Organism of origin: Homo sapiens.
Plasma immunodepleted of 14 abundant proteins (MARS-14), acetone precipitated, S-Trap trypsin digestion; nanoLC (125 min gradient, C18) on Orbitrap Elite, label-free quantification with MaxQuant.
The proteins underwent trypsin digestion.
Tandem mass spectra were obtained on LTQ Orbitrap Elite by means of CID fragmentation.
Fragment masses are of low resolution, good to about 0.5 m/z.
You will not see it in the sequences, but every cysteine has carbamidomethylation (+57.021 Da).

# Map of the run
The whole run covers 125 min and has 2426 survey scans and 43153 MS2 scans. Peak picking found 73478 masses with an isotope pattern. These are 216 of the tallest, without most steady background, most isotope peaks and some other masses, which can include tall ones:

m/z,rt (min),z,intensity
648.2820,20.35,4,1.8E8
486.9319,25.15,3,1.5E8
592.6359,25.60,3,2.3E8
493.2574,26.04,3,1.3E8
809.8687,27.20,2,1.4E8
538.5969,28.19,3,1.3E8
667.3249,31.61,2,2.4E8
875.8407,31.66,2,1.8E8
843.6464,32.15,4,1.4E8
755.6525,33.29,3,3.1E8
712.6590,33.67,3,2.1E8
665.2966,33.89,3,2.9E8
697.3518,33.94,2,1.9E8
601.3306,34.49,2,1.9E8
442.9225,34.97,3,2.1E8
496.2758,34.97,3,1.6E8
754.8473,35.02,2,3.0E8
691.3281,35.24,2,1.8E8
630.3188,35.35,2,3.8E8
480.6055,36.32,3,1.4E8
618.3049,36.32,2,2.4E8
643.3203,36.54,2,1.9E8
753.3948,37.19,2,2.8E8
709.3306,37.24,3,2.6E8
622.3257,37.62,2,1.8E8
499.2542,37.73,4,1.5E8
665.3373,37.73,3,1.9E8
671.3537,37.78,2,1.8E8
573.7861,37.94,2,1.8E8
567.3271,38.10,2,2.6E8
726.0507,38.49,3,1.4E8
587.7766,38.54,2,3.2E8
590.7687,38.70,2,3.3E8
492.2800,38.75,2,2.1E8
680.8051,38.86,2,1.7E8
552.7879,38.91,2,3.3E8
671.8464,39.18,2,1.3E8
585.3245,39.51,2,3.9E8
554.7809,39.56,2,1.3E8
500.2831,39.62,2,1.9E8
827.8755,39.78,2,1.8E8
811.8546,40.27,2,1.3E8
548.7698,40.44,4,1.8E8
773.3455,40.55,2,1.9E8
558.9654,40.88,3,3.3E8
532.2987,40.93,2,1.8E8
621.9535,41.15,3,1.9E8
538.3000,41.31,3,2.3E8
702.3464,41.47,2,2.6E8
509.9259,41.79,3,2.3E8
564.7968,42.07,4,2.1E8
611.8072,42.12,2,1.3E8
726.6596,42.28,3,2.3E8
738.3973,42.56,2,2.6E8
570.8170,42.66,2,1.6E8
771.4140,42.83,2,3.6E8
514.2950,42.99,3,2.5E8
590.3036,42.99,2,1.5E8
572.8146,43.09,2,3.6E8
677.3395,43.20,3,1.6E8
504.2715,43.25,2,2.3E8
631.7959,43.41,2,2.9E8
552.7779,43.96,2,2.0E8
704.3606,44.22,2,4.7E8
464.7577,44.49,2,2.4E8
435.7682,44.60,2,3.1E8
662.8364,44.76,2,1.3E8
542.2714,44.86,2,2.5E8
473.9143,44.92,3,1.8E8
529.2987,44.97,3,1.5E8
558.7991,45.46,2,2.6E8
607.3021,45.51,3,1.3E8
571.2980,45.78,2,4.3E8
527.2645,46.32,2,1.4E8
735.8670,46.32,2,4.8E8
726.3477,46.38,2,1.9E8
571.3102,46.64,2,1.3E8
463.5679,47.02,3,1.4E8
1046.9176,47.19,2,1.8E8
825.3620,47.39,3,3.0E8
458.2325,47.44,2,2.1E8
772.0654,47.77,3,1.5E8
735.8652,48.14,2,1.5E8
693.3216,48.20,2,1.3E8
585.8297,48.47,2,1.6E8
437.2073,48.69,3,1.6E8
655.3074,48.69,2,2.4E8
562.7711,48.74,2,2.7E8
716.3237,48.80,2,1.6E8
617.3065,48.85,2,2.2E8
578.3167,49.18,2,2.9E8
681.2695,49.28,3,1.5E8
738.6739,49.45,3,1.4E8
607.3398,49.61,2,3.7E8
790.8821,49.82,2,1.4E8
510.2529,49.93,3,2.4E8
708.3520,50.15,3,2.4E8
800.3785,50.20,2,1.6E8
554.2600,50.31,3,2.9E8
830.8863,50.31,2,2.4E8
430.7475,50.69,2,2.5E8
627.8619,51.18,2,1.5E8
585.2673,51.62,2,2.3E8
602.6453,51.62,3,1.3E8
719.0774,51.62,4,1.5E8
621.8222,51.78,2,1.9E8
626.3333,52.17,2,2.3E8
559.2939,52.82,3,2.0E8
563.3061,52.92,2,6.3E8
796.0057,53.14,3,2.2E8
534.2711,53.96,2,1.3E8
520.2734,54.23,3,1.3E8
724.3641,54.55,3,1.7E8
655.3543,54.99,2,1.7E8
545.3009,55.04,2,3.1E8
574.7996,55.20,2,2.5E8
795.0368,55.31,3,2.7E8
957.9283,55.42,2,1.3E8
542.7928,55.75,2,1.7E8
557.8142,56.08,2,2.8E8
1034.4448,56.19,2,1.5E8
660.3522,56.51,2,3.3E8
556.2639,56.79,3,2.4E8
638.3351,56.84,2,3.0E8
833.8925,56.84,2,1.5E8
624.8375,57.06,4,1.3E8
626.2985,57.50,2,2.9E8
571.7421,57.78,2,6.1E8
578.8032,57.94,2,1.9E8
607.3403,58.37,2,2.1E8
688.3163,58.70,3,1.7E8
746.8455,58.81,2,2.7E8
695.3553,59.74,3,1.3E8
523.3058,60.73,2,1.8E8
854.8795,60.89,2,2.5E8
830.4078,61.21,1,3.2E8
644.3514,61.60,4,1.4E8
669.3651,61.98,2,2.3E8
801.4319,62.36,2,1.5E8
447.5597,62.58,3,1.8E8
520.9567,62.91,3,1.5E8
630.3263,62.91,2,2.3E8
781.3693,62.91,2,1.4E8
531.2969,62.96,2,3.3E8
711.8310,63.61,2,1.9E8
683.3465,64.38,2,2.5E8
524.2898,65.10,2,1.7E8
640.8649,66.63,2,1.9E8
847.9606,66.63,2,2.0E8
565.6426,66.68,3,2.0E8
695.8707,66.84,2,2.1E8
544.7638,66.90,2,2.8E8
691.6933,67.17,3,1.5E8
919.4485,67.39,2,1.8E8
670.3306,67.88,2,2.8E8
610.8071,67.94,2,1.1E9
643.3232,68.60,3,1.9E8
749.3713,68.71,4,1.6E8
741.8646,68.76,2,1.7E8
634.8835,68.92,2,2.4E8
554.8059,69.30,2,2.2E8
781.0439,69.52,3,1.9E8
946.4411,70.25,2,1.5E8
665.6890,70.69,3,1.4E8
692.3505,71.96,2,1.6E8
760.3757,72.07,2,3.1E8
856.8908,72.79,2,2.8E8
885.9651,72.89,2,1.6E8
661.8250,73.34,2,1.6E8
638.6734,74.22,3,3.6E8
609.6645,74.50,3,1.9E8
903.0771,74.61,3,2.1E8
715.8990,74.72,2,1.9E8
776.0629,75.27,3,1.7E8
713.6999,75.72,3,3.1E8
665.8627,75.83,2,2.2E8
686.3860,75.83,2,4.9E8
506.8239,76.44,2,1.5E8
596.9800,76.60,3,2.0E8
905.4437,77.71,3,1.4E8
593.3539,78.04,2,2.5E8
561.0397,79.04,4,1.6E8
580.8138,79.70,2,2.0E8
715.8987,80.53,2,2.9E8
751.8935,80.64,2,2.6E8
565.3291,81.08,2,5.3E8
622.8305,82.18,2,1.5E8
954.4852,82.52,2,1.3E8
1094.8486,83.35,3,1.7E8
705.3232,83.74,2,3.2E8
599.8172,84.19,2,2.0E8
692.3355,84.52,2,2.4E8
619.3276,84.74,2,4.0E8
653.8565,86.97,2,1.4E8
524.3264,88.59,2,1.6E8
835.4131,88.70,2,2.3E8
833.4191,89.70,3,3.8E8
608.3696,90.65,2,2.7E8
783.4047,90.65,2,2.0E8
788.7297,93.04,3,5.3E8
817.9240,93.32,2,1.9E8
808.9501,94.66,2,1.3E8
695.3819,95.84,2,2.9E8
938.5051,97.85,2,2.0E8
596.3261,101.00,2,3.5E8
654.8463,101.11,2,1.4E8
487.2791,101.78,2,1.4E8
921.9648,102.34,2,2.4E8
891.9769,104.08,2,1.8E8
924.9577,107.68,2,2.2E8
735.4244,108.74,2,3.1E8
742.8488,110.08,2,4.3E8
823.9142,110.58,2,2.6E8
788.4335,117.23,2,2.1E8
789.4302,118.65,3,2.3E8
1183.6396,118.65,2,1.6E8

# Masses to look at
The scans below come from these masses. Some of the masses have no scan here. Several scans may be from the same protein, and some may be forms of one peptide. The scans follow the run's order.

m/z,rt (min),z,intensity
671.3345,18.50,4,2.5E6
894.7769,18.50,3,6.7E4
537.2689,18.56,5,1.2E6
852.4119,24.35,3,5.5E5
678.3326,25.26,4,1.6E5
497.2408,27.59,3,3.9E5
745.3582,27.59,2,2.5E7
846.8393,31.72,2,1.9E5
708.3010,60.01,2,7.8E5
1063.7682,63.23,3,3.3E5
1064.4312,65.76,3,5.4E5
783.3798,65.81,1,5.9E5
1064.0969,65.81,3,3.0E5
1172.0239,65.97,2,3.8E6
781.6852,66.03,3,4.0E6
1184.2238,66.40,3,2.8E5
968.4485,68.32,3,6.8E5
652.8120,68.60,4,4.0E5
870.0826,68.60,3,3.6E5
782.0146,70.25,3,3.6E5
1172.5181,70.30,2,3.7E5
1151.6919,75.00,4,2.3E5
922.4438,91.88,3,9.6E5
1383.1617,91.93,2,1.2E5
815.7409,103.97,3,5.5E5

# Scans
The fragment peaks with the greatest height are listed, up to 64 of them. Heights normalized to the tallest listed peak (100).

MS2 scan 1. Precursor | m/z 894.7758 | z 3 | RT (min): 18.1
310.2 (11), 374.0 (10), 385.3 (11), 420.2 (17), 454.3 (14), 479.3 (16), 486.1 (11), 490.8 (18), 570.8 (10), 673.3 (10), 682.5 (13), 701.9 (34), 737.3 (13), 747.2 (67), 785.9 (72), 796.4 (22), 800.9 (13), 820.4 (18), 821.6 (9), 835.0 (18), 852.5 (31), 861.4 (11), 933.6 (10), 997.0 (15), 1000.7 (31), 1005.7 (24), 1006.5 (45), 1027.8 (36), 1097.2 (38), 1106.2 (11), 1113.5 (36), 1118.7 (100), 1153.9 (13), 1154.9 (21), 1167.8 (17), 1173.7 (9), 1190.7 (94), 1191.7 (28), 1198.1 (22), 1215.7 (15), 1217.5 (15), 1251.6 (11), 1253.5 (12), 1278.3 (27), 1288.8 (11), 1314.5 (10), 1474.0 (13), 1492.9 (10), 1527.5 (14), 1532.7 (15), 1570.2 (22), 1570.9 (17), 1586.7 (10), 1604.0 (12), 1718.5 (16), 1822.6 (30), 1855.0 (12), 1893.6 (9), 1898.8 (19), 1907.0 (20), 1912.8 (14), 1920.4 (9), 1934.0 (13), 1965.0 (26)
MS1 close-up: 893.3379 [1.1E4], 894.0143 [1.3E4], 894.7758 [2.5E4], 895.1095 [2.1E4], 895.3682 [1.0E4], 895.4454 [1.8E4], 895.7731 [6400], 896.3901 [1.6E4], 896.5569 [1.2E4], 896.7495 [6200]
Candidate: KCSAPEPSQKPPGKPCPGLAYEQR [good]
Protein: Properdin (CFP, P27918)
Assignments: 673.3 = b6 or b19^3 | 737.3 = y13^2 | 747.2 = b14^2 | 785.9 = y14^2 | 852.5 = y23^3 | 933.6 = y8 | 1005.7 = y18^2 | 1113.5 = b10 | 1118.7 = y20^2 | 1173.7 = y10-NH3 | 1190.7 = y10 | 1191.7 = y10 isotope | 1198.1 = y22^2 | 1492.9 = b14

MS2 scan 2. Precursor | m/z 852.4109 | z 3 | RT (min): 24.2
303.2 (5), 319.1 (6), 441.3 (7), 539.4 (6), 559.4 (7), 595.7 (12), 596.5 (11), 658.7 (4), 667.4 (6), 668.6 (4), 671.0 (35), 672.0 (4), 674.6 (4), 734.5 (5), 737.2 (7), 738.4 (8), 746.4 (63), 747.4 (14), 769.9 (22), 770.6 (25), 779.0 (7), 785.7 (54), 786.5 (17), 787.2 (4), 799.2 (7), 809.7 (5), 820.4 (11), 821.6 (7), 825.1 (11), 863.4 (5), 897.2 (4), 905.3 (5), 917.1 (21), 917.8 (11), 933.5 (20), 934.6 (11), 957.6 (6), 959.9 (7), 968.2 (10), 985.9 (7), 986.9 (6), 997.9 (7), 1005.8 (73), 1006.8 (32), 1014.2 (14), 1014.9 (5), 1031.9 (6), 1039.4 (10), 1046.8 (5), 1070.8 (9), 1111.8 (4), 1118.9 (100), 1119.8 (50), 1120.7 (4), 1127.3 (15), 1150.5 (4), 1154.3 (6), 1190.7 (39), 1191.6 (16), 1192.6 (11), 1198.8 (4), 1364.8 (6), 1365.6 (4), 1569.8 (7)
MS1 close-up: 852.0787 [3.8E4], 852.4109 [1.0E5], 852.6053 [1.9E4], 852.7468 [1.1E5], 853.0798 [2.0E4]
Candidate: CSAPEPSQ(deam)KPPGKPCPGLAYEQR [tentative]; else CSAPEPSQKPPGKPCPGLAYEQR at M+1 [speculative]; else CSAPEPSQKPPGKPCPGLAYEQ(deam)R [speculative]
Protein: Properdin (CFP, P27918)
Assignments (best match): 303.2 = y2 | 319.1 = b3 | 595.7 = y10^2 or y4 | 671.0 = y18^3 | 674.6 = b13-H2O^2 | 737.2 = y13^2 | 746.4 = y20^3 | 785.7 = y14^2 | 933.5 = y8 | 934.6 = y8 isotope | 957.6 = y17^2 | 1005.8 = y18^2 | 1070.8 = y19^2 | 1118.9 = y20^2 | 1127.3 = b21^2 | 1190.7 = y10 | 1191.6 = y10 isotope | 1569.8 = y14

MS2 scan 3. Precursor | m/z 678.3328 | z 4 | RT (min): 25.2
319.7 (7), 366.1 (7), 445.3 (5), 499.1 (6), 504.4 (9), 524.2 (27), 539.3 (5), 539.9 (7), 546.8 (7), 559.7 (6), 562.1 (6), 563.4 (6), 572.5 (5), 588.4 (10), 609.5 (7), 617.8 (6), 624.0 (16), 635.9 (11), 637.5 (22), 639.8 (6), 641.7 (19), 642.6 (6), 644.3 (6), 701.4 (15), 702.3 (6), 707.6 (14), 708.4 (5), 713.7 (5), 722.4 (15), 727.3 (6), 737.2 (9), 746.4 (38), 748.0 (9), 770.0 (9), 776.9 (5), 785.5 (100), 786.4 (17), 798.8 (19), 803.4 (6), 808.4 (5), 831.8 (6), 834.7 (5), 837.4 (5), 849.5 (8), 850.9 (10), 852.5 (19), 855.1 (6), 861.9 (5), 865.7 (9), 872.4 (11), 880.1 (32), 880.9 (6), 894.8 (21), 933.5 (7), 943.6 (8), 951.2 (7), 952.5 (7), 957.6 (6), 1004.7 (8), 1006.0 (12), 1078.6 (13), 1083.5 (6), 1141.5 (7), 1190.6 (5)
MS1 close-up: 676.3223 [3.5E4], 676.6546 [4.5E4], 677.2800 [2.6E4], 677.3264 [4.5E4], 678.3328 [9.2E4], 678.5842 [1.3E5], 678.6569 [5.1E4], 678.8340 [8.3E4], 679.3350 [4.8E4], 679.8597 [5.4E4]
Candidate: (fo)-KCSAPEPSQKPPGKPCPGLAYEQR [speculative]; else KCS(fo)APEPSQKPPGKPCPGLAYEQR [speculative]; else K(fo)CSAPEPSQKPPGKPCPGLAYEQR [speculative]
The doubt is over which residue is modified.
Protein: Properdin (CFP, P27918)
Assignments (best match): 524.2 = y14^3 | 701.4 = b6 | 702.3 = b6 isotope | 737.2 = y13^2 | 746.4 = y20^3 | 770.0 = y21^3 | 785.5 = y14^2 | 798.8 = y22^3 | 849.5 = y15^2 | 852.5 = y23^3 | 933.5 = y8 | 1006.0 = y18^2 | 1141.5 = b10 | 1190.6 = y10

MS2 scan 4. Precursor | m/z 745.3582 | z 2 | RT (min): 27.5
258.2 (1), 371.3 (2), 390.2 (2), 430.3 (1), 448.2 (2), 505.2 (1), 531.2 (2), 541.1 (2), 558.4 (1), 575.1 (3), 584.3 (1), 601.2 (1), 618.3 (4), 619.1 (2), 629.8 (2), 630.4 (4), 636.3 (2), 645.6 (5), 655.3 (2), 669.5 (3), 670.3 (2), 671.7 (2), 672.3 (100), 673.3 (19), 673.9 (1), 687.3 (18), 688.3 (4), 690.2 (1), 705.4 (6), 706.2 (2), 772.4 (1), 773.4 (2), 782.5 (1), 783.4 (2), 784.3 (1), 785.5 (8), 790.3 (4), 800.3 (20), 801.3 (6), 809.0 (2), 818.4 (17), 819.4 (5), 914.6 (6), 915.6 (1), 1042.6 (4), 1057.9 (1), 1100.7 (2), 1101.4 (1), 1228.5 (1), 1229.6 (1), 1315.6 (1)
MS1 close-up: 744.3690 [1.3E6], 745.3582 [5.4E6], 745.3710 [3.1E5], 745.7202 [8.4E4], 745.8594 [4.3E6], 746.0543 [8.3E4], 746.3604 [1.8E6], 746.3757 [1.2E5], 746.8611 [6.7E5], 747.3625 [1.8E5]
Candidate: SISCQEIPGQQSR [firm]
Protein: Properdin (CFP, P27918)
Assignments: 390.2 = y3 | 636.3 = y11-H2O^2 | 645.6 = y11^2 | 672.3 = y6 | 673.3 = y6 isotope | 687.3 = b6-H2O | 705.4 = b6 | 706.2 = b6 isotope | 785.5 = y7 | 800.3 = b7-H2O | 818.4 = b7 | 819.4 = b7 isotope | 914.6 = y8 | 1042.6 = y9 | 1315.6 = b12

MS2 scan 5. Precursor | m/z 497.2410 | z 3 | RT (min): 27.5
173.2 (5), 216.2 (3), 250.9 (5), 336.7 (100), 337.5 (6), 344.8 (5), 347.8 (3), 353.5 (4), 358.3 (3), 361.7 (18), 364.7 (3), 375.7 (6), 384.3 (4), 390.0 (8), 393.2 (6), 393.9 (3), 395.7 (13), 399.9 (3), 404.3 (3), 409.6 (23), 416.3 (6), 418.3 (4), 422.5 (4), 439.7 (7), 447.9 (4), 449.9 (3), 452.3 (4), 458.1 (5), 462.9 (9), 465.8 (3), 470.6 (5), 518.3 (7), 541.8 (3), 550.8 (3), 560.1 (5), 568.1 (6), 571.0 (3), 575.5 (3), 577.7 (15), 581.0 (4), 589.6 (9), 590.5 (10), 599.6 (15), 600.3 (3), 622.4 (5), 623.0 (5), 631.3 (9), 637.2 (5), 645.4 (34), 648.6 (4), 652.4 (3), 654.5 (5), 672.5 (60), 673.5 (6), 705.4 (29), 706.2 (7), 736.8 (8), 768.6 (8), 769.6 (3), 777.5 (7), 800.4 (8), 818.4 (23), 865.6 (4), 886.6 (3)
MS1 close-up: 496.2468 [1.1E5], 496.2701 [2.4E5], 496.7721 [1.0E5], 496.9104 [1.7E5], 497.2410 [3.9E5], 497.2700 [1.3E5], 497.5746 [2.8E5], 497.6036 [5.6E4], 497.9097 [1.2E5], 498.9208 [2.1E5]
Same neutral mass as scan 4, in a different charge state and at about the same time. Recurring here: scan 4's b6, b7, y6 and y11^2.
Candidate: SISCQEIPGQQSR [firm]
Protein: Properdin (CFP, P27918)
Assignments: 173.2 = a2 | 336.7 = y6^2 | 393.2 = y7^2 | 409.6 = b7^2 | 518.3 = y4 | 550.8 = b10^2 | 645.4 = y11^2 | 672.5 = y6 | 673.5 = y6 isotope | 705.4 = b6 | 706.2 = b6 isotope | 800.4 = b7-H2O | 818.4 = b7

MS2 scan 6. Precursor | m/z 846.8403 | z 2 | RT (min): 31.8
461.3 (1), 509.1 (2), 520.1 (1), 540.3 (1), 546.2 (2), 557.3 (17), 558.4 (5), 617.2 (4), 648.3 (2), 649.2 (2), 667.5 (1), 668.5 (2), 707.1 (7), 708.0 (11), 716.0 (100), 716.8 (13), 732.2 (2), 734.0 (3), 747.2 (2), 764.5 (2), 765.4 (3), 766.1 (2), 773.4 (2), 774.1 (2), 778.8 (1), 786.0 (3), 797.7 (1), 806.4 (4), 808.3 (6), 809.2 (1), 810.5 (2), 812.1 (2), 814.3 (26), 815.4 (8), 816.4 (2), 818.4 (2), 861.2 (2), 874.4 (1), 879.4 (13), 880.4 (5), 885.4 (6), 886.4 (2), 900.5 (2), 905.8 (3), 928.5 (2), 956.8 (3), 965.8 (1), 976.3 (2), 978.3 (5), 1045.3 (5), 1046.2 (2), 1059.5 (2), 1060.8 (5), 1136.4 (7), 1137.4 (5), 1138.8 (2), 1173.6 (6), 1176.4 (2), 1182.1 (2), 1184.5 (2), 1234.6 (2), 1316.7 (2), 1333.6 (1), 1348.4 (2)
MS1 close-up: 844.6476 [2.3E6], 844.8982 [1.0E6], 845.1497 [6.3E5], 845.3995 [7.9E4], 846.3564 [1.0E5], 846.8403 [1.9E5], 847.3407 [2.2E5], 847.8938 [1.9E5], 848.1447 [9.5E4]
Candidate: FDPCQCAPCPNNGR [firm]
Protein: Complement component C6 (C6, P13671)
Assignments: 557.3 = y5 | 558.4 = y5 isotope | 648.3 = b5 | 716.0 = y12^2 | 808.3 = b6 | 809.2 = b6 isotope | 814.3 = y7 | 815.4 = y7 isotope | 879.4 = b7 | 880.4 = b7 isotope | 885.4 = y8 | 886.4 = y8 isotope | 1136.4 = b9 | 1137.4 = b9 isotope | 1173.6 = y10

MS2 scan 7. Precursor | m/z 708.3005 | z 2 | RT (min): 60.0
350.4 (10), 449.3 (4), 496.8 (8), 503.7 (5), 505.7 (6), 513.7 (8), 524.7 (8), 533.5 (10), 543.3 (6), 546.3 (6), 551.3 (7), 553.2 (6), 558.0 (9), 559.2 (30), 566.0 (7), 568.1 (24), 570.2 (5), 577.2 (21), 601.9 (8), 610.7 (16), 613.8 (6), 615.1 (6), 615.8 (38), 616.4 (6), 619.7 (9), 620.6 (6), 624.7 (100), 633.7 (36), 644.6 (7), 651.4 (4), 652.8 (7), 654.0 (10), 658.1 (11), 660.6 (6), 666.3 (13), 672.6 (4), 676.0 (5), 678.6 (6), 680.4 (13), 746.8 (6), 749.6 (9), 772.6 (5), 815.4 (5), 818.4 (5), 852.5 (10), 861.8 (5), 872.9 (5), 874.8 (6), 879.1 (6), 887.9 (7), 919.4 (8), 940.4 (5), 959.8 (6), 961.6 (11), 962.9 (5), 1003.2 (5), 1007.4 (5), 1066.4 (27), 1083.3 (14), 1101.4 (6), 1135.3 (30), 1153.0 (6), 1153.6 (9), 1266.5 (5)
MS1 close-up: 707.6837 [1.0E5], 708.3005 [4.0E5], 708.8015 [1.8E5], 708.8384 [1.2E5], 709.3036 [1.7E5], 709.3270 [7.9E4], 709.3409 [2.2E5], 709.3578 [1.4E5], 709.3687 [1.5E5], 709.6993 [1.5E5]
Candidate: RQEEDCTFSIM [firm]
Protein: Complement component C6 (C6, P13671)
Assignments: 350.4 = y3 | 543.3 = b4 | 577.2 = b9^2 | 624.7 = b10-H2O^2 | 633.7 = b10^2 | 658.1 = b5 | 818.4 = b6 | 919.4 = b7 | 1066.4 = b8 | 1135.3 = b9-H2O | 1153.6 = b9 | 1266.5 = b10

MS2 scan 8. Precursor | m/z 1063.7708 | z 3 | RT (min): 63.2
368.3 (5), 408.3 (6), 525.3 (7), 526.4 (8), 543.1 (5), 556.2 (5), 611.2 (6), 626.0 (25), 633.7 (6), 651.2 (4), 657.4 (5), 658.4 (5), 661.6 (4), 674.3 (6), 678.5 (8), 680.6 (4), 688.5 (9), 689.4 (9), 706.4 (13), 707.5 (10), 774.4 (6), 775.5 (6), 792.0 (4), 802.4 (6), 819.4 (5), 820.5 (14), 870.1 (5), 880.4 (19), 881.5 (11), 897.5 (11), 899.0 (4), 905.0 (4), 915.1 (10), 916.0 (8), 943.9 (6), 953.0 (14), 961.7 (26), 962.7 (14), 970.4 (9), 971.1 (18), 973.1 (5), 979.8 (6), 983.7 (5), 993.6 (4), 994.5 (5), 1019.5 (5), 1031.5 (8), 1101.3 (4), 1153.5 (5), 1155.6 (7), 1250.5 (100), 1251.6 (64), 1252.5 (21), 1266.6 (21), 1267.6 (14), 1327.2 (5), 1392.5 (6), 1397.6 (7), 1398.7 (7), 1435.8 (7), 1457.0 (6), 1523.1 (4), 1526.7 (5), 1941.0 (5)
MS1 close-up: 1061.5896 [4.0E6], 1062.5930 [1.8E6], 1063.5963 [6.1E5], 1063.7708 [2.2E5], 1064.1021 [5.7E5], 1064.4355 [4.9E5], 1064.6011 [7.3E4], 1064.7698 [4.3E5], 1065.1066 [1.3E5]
Candidate: RQEEDCTFSIMENNGQPCINDDEEMK [firm]
Protein: Complement component C6 (C6, P13671)
Assignments: 525.3 = b4-H2O | 526.4 = b4-NH3 | 626.0 = y10^2 | 651.2 = y5 | 658.4 = b5 | 775.5 = y13^2 | 880.4 = y7 | 881.5 = y7 isotope | 961.7 = b16-H2O^2 | 970.4 = b16^2 | 993.6 = y8 | 1155.6 = b19^2 | 1250.5 = y10 | 1251.6 = y10 isotope | 1266.6 = b10 or y21^2 | 1397.6 = b11 | 1398.7 = b11 isotope | 1435.8 = y12 | 1457.0 = b24^2 | 1526.7 = b12

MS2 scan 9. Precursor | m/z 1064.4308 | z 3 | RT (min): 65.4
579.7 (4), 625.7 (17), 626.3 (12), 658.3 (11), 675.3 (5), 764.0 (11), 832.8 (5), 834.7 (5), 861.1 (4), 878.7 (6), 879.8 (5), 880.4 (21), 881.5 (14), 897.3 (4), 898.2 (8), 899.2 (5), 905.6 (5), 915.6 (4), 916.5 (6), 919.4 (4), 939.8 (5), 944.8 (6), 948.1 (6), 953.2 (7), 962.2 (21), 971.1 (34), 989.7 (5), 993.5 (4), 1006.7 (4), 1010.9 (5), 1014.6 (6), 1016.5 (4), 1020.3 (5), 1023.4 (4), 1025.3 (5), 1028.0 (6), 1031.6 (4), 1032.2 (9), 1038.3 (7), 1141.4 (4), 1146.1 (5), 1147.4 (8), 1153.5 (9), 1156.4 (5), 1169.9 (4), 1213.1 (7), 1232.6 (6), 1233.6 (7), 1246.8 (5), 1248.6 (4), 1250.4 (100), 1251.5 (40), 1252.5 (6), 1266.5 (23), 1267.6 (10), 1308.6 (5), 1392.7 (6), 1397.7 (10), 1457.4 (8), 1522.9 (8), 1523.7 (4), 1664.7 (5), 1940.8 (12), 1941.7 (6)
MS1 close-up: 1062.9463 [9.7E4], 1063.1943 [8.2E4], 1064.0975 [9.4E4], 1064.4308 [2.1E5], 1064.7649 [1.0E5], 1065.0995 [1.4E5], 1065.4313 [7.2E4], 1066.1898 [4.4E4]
Candidate: RQEEDCTFSIMENN(deam)GQPCINDDEEMK at M+1 [good]
Protein: Complement component C6 (C6, P13671)
Assignments: 625.7 = y10^2 | 658.3 = b5 | 764.0 = b12^2 | 832.8 = y14^2 | 880.4 = y7 | 881.5 = y7 isotope | 897.3 = y15^2 | 919.4 = b7 | 971.1 = b16^2 | 993.5 = y8 | 1147.4 = b19-H2O^2 or b19-NH3^2 | 1153.5 = y9 or b9 | 1213.1 = b20^2 | 1233.6 = y10-NH3 | 1248.6 = b10-H2O | 1250.4 = y10 | 1251.5 = y10 isotope | 1266.5 = b10 | 1267.6 = b10 isotope | 1392.7 = b23^2 | 1397.7 = b11 | 1664.7 = y14 | 1940.8 = b16 | 1941.7 = b16 isotope

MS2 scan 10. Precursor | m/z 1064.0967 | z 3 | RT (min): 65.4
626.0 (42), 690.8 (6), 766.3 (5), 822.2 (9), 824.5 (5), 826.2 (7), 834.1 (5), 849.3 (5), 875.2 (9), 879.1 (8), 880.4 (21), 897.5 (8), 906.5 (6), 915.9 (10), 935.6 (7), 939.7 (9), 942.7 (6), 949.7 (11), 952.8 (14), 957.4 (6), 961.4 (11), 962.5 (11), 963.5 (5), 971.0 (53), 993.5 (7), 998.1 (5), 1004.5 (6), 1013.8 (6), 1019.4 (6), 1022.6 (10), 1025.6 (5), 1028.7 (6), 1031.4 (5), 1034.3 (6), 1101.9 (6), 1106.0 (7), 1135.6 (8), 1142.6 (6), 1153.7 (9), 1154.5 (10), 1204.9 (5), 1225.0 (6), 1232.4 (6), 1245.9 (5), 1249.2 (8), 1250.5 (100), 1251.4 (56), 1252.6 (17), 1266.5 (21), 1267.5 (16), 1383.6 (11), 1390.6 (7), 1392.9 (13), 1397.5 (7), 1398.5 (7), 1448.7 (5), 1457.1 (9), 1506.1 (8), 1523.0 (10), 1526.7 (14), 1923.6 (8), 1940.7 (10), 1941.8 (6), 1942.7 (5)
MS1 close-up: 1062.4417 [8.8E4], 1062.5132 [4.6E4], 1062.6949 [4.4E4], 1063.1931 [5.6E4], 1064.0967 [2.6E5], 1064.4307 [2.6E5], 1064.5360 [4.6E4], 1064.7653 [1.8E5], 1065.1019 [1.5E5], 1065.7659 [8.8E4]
Relative to scan 8, this peptide measures about 0.98 Da heavier. Recurring here: scan 8's b11, b12, b24^2, y7, y8, y10 and y10^2.
Candidate: RQEEDCTFSIMENN(deam)GQPCINDDEEMK [fair]; else RQEEDCTFSIMEN(deam)NGQPCINDDEEMK [speculative]; else RQEEDCTFSIMENNGQ(deam)PCINDDEEMK [speculative]
The doubt is over which residue is modified.
Protein: Complement component C6 (C6, P13671)
Assignments (best match): 626.0 = y10^2 | 766.3 = y6 | 880.4 = y7 | 897.5 = y15^2 | 971.0 = b16^2 | 993.5 = y8 | 1153.7 = b9 or y9 | 1232.4 = y10-H2O | 1250.5 = y10 | 1251.4 = y10 isotope | 1266.5 = b10 | 1267.5 = b10 isotope | 1383.6 = b23-H2O^2 | 1392.9 = b23^2 | 1397.5 = b11 | 1398.5 = b11 isotope | 1457.1 = b24^2 | 1523.0 = b25^2 | 1526.7 = b12 | 1940.7 = b16 | 1941.8 = b16 isotope

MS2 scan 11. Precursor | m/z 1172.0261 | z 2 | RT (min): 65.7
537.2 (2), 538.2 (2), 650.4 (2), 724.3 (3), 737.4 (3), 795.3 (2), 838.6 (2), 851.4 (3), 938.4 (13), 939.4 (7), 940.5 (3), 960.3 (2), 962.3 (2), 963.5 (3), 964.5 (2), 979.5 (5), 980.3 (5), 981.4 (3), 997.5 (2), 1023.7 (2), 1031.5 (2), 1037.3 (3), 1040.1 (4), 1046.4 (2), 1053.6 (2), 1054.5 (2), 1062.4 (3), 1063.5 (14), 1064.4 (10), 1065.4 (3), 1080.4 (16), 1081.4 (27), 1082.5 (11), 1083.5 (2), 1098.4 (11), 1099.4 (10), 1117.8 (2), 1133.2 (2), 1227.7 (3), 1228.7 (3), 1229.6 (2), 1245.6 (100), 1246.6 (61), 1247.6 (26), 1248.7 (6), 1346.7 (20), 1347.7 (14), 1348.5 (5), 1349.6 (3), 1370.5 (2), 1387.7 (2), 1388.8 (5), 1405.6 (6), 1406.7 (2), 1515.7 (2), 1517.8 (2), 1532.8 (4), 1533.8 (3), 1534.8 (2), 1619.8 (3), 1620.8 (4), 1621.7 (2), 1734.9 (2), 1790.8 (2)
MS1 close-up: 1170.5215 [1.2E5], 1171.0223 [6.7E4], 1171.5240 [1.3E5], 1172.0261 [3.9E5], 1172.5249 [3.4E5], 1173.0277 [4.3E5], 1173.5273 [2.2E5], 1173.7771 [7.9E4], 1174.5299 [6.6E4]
Candidate: YTCQGNSWTPPISNSLTCEK [firm]
Protein: Complement component C6 (C6, P13671)
Assignments: 537.2 = y4 | 650.4 = y5 | 724.3 = b6 | 737.4 = y6 | 851.4 = y7 | 938.4 = y8 | 939.4 = y8 isotope | 979.5 = b8-H2O | 980.3 = b8-NH3 | 981.4 = b8-NH3 isotope | 997.5 = b8 | 1040.1 = y18^2 | 1080.4 = b9-H2O | 1081.4 = b9-NH3 | 1082.5 = b9-NH3 isotope | 1098.4 = b9 | 1099.4 = b9 isotope | 1227.7 = y11-H2O | 1245.6 = y11 | 1246.6 = y11 isotope | 1346.7 = y12 | 1347.7 = y12 isotope | 1387.7 = b12-H2O | 1405.6 = b12 | 1406.7 = b12 isotope | 1515.7 = y13-NH3 | 1532.8 = y13 | 1533.8 = y13 isotope | 1619.8 = y14 | 1620.8 = y14 isotope | 1790.8 = y16

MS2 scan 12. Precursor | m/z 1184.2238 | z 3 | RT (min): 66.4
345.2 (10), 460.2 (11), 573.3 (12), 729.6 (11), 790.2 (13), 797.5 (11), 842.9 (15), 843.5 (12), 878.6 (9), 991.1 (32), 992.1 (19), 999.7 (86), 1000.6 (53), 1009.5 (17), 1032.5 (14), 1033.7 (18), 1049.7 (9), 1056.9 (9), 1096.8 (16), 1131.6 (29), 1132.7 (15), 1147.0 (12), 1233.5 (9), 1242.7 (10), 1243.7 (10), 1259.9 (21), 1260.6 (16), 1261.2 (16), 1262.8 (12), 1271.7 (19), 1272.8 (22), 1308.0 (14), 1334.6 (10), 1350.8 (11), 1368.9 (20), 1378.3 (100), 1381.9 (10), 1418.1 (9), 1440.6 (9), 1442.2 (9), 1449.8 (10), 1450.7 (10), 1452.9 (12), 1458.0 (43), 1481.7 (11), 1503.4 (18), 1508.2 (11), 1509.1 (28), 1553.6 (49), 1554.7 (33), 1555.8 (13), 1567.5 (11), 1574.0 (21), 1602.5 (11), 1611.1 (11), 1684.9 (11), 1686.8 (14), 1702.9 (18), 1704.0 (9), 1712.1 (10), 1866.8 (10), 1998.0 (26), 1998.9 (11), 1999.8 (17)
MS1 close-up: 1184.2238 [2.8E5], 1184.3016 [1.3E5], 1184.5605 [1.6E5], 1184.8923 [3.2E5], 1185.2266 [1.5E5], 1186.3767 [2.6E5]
Candidate: KIYMTCPDCPSSIPTDSSNHQVLEAATESLAK [firm]
Protein: Fetuin-B (FETUB, Q9UGM5)
Assignments: 460.2 = y9^2 | 790.2 = y8 | 797.5 = b6 | 842.9 = y16^2 | 999.7 = y19^2 | 1009.5 = b8 | 1032.5 = y10 | 1049.7 = y29^3 | 1131.6 = y11 | 1132.7 = y11 isotope | 1147.0 = b20^2 | 1242.7 = y12-NH3 | 1259.9 = y12 or b22^2 | 1262.8 = y24-H2O^2 | 1271.7 = y24^2 | 1440.6 = b12 | 1458.0 = y27^2 | 1508.2 = y28^2 | 1553.6 = b13 | 1554.7 = b13 isotope | 1567.5 = b28^2 | 1574.0 = y29^2 | 1611.1 = b29^2 | 1684.9 = y16 | 1702.9 = b31^2 or y31-H2O^2 | 1712.1 = y31^2 | 1866.8 = b16 | 1998.0 = y19 | 1998.9 = y19 isotope

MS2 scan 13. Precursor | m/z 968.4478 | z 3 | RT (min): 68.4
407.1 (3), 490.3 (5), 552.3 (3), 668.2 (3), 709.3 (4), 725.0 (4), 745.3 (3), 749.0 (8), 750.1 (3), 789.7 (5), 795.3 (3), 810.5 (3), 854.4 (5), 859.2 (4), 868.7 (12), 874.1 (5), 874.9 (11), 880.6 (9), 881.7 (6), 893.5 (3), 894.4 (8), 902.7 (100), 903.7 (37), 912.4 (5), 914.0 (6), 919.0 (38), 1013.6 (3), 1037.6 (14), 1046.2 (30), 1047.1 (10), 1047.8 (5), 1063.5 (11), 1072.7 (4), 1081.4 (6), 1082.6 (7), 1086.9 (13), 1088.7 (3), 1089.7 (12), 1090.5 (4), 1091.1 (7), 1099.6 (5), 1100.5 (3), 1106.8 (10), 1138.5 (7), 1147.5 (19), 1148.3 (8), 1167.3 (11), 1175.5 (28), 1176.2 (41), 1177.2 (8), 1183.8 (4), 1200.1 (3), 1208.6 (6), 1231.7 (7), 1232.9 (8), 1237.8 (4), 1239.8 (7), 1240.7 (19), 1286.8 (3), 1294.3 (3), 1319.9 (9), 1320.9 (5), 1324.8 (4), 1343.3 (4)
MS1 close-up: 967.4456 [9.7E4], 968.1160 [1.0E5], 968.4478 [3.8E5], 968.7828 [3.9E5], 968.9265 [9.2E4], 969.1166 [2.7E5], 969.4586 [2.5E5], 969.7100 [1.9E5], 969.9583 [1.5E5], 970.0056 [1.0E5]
Candidate: YTCQGN(deam)SWTPPISNSLTCEKDTLTK at M+1 [good]
Protein: Complement component C6 (C6, P13671)
Assignments: 407.1 = b3-H2O | 749.0 = y13^2 | 902.7 = y16^2 | 1046.2 = y18^2 | 1089.7 = y19^2 | 1147.5 = y20^2 | 1175.5 = y21^2 | 1208.6 = y10 | 1239.8 = y22^2 | 1319.9 = y23^2

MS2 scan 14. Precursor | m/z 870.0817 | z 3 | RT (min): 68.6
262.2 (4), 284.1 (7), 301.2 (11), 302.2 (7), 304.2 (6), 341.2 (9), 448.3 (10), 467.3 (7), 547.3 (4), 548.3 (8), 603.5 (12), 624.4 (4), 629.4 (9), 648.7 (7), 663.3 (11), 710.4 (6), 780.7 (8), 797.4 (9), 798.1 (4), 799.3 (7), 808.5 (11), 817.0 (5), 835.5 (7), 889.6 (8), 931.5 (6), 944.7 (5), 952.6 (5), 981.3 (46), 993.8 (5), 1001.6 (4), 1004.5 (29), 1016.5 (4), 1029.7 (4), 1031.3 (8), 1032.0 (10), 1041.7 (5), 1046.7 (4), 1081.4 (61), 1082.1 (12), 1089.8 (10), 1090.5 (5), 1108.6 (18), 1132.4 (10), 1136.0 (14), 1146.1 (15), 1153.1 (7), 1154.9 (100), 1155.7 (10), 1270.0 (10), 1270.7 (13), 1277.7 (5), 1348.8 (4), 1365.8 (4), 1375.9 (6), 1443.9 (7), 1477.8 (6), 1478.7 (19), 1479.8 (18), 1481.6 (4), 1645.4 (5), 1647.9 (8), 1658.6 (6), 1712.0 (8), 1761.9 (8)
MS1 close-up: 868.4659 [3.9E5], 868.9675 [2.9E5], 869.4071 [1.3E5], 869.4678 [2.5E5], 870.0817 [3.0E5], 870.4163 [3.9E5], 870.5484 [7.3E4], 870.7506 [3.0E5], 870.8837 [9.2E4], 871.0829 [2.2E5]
Candidate: YHFVTPLTSMVVTKPEDN(deam)EDER [firm]
Protein: Inter-alpha-trypsin inhibitor heavy chain H3 (ITIH3, Q06033)
Assignments: 301.2 = b2 | 304.2 = y2 | 448.3 = b3 | 547.3 = b4 | 548.3 = y4 | 663.3 = y5 | 931.5 = a8 | 981.3 = y17^2 | 1004.5 = y8 | 1046.7 = b9 | 1081.4 = y19^2 | 1132.4 = y9 | 1153.1 = b20^2 | 1154.9 = y20^2 | 1375.9 = b12

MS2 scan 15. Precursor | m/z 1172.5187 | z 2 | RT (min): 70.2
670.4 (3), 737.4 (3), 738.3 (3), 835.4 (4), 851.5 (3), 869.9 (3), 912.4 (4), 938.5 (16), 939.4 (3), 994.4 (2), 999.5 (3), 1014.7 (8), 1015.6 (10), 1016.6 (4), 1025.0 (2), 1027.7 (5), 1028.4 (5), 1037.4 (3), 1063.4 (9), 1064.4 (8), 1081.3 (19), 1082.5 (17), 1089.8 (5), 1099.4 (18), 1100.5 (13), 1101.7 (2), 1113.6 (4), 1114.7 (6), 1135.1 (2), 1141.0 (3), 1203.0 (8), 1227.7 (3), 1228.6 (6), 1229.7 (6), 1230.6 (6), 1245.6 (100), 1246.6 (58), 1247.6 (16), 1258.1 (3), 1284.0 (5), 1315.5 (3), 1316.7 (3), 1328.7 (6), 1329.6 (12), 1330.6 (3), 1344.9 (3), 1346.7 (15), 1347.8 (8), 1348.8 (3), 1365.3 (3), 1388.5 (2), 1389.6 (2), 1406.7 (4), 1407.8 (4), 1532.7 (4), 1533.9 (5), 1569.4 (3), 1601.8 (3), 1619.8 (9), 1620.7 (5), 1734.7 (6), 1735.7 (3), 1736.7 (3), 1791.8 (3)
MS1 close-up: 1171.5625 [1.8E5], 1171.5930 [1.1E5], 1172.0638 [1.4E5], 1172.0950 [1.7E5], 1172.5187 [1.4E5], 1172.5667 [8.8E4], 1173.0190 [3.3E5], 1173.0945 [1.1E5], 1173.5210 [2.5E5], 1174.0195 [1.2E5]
Relative to scan 11, this peptide measures about 0.99 Da heavier. Shared peaks include that scan's y6, y7, y8, y11, y12, y13 and y14.
Candidate: YTCQGN(deam)SWTPPISNSLTCEK [good]
Protein: Complement component C6 (C6, P13671)
Assignments: 737.4 = y6 | 851.5 = y7 | 938.5 = y8 | 939.4 = y8 isotope | 1081.3 = b9-H2O | 1099.4 = b9 | 1100.5 = b9 isotope | 1227.7 = y11-H2O | 1228.6 = y11-NH3 | 1245.6 = y11 | 1246.6 = y11 isotope | 1328.7 = y12-H2O | 1329.6 = y12-NH3 | 1330.6 = y12-NH3 isotope | 1346.7 = y12 | 1347.8 = y12 isotope | 1389.6 = b12-NH3 | 1406.7 = b12 | 1407.8 = b12 isotope | 1532.7 = y13 | 1601.8 = y14-H2O | 1619.8 = y14 | 1620.7 = y14 isotope | 1791.8 = y16

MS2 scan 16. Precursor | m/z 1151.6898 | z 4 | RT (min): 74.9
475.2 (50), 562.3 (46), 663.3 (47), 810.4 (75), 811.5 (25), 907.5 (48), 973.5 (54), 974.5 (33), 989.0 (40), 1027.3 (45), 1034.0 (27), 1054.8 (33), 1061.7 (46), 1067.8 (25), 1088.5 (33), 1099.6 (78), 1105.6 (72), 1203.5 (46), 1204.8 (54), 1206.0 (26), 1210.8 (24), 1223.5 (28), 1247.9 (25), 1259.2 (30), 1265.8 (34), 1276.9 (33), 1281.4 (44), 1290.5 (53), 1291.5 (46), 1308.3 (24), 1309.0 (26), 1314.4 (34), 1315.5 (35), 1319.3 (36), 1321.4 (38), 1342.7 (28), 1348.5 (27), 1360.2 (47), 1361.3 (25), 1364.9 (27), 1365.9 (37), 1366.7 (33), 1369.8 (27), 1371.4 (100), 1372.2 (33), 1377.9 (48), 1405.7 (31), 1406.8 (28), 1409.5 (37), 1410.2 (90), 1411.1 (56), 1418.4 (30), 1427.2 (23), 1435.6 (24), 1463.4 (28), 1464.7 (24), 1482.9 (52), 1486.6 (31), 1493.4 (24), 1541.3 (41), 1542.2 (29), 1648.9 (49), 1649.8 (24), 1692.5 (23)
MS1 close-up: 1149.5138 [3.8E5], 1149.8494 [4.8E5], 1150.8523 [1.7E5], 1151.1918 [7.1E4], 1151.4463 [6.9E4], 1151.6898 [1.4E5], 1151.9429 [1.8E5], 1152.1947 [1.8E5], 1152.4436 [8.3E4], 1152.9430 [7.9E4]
Candidate: QSGSECICMSPEEDCSHHSEDLCVFDTDSN(deam)DYFTSPACK at M+1 [fair]
Protein: Complement component C6 (C6, P13671), if the peptide is right
Assignments: 475.2 = y4 | 562.3 = y5 | 663.3 = y6 | 810.4 = y7 | 811.5 = y7 isotope | 973.5 = y8 | 974.5 = y8 isotope | 1088.5 = y9 | 1203.5 = y10 | 1210.8 = b31^3 | 1281.4 = y32^3 | 1290.5 = y11 | 1291.5 = y11 isotope | 1314.4 = b33^3 | 1319.3 = y33^3 | 1348.5 = b12-H2O | 1405.7 = y12 | 1406.8 = y12 isotope | 1418.4 = b24^2 | 1463.4 = y37^3

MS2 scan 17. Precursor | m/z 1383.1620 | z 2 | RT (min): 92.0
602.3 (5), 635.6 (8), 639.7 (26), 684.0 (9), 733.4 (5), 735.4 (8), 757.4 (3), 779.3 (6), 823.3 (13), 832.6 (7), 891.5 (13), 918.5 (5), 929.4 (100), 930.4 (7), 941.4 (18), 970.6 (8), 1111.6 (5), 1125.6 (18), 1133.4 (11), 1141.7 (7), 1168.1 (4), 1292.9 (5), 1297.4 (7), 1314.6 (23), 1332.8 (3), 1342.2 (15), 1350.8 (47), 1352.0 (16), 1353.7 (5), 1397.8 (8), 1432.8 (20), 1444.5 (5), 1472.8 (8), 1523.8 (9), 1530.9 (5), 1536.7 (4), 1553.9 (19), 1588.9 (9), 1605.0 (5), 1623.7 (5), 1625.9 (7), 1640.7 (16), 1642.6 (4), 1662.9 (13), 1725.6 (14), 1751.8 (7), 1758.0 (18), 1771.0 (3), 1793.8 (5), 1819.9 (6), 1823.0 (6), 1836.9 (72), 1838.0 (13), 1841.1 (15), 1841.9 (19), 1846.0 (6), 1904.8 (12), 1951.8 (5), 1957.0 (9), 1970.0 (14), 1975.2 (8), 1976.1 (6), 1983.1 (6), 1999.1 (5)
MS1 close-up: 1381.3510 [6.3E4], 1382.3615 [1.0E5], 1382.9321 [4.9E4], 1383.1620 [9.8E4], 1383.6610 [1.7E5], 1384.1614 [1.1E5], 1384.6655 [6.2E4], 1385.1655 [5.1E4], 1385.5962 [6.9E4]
Candidate: EVDLPEIEADSGCPQPVPPENGFIR [good]
Protein: Complement component C6 (C6, P13671)
Assignments: 735.4 = y6 | 832.6 = y7 | 929.4 = y8 | 930.4 = y8 isotope | 1111.6 = b10 | 1125.6 = y10 | 1332.8 = y12-H2O | 1350.8 = y12 | 1352.0 = y12 isotope | 1397.8 = b13-H2O | 1623.7 = b15-NH3 | 1640.7 = b15 | 1751.8 = y16-H2O | 1819.9 = b17-NH3 | 1823.0 = y17-H2O | 1836.9 = b17 | 1838.0 = b17 isotope | 1841.1 = y17 | 1951.8 = y18-H2O | 1970.0 = y18

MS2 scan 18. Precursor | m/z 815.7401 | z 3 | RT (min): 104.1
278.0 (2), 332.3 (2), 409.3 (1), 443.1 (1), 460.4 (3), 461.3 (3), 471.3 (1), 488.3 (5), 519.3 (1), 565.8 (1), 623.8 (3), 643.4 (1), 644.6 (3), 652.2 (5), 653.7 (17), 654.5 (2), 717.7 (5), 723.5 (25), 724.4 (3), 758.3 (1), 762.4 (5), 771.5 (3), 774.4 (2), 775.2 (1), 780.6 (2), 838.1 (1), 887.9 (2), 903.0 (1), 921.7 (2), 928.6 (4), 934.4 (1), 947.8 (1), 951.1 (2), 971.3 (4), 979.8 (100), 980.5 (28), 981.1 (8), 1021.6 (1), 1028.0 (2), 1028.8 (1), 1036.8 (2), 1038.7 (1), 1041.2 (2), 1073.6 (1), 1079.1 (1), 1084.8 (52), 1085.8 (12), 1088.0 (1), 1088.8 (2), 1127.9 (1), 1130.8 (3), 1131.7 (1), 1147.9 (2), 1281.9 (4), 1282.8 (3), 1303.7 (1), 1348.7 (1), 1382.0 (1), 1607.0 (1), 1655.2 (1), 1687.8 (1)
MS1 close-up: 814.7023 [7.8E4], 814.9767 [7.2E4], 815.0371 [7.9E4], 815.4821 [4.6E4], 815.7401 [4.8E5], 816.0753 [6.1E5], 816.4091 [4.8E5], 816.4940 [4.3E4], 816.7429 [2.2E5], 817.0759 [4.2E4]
Candidate: YNPIPSVQLMGN(deam)GFHFLAGEPR [tentative]
Protein: Complement component C6 (C6, P13671), if the peptide is right
Assignments: 278.0 = b2 | 460.4 = a4 | 488.3 = b4 | 652.2 = y12^2 | 653.7 = y18^3 | 723.5 = y20^3 | 887.9 = y16^2 | 979.8 = y18^2 | 1084.8 = y20^2 | 1130.8 = y10 | 1131.7 = y10 isotope

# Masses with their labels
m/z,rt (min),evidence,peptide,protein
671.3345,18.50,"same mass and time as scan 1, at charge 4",KCSAPEPSQKPPGKPCPGLAYEQR,CFP
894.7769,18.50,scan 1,KCSAPEPSQKPPGKPCPGLAYEQR,CFP
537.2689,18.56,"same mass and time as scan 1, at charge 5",KCSAPEPSQKPPGKPCPGLAYEQR,CFP
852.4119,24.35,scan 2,CSAPEPSQ(deam)KPPGKPCPGLAYEQR (modification uncertain),CFP
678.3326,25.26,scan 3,(fo)-KCSAPEPSQKPPGKPCPGLAYEQR (site uncertain),CFP
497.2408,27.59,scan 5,SISCQEIPGQQSR,CFP
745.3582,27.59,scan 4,SISCQEIPGQQSR,CFP
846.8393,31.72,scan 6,FDPCQCAPCPNNGR,C6
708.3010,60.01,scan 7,RQEEDCTFSIM,C6
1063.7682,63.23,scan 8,RQEEDCTFSIMENNGQPCINDDEEMK,C6
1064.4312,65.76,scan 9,RQEEDCTFSIMENN(deam)GQPCINDDEEMK at M+1,C6
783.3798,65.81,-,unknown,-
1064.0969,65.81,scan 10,RQEEDCTFSIMENN(deam)GQPCINDDEEMK (site uncertain),C6
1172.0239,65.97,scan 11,YTCQGNSWTPPISNSLTCEK,C6
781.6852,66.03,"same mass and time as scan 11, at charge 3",YTCQGNSWTPPISNSLTCEK,C6
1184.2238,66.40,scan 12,KIYMTCPDCPSSIPTDSSNHQVLEAATESLAK,FETUB
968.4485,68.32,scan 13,YTCQGN(deam)SWTPPISNSLTCEKDTLTK at M+1,C6
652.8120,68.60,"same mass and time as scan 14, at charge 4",YHFVTPLTSMVVTKPEDN(deam)EDER,ITIH3
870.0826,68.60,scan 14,YHFVTPLTSMVVTKPEDN(deam)EDER,ITIH3
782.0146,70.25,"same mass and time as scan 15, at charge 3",YTCQGN(deam)SWTPPISNSLTCEK,C6
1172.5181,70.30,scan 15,YTCQGN(deam)SWTPPISNSLTCEK,C6
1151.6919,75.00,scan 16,QSGSECICMSPEEDCSHHSEDLCVFDTDSN(deam)DYFTSPACK at M+1 (uncertain),"C6, if the peptide is right"
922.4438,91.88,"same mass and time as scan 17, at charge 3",EVDLPEIEADSGCPQPVPPENGFIR,C6
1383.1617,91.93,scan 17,EVDLPEIEADSGCPQPVPPENGFIR,C6
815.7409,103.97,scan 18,YNPIPSVQLMGN(deam)GFHFLAGEPR (only a guess),"C6, if the peptide is right"

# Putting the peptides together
- Scans 1, 2, 3, 4 and 5: 3 peptides of Properdin (CFP, P27918). These scans cover residues 223-246 and 334-346 of its 469 residues.
- Scans 6, 7, 8, 9, 10, 11, 13, 15 and 17: 6 peptides of Complement component C6 (C6, P13671). These scans cover residues 518-531, 606-656 and 744-768 of its 934 residues. Scans 16 and 18 may belong here too.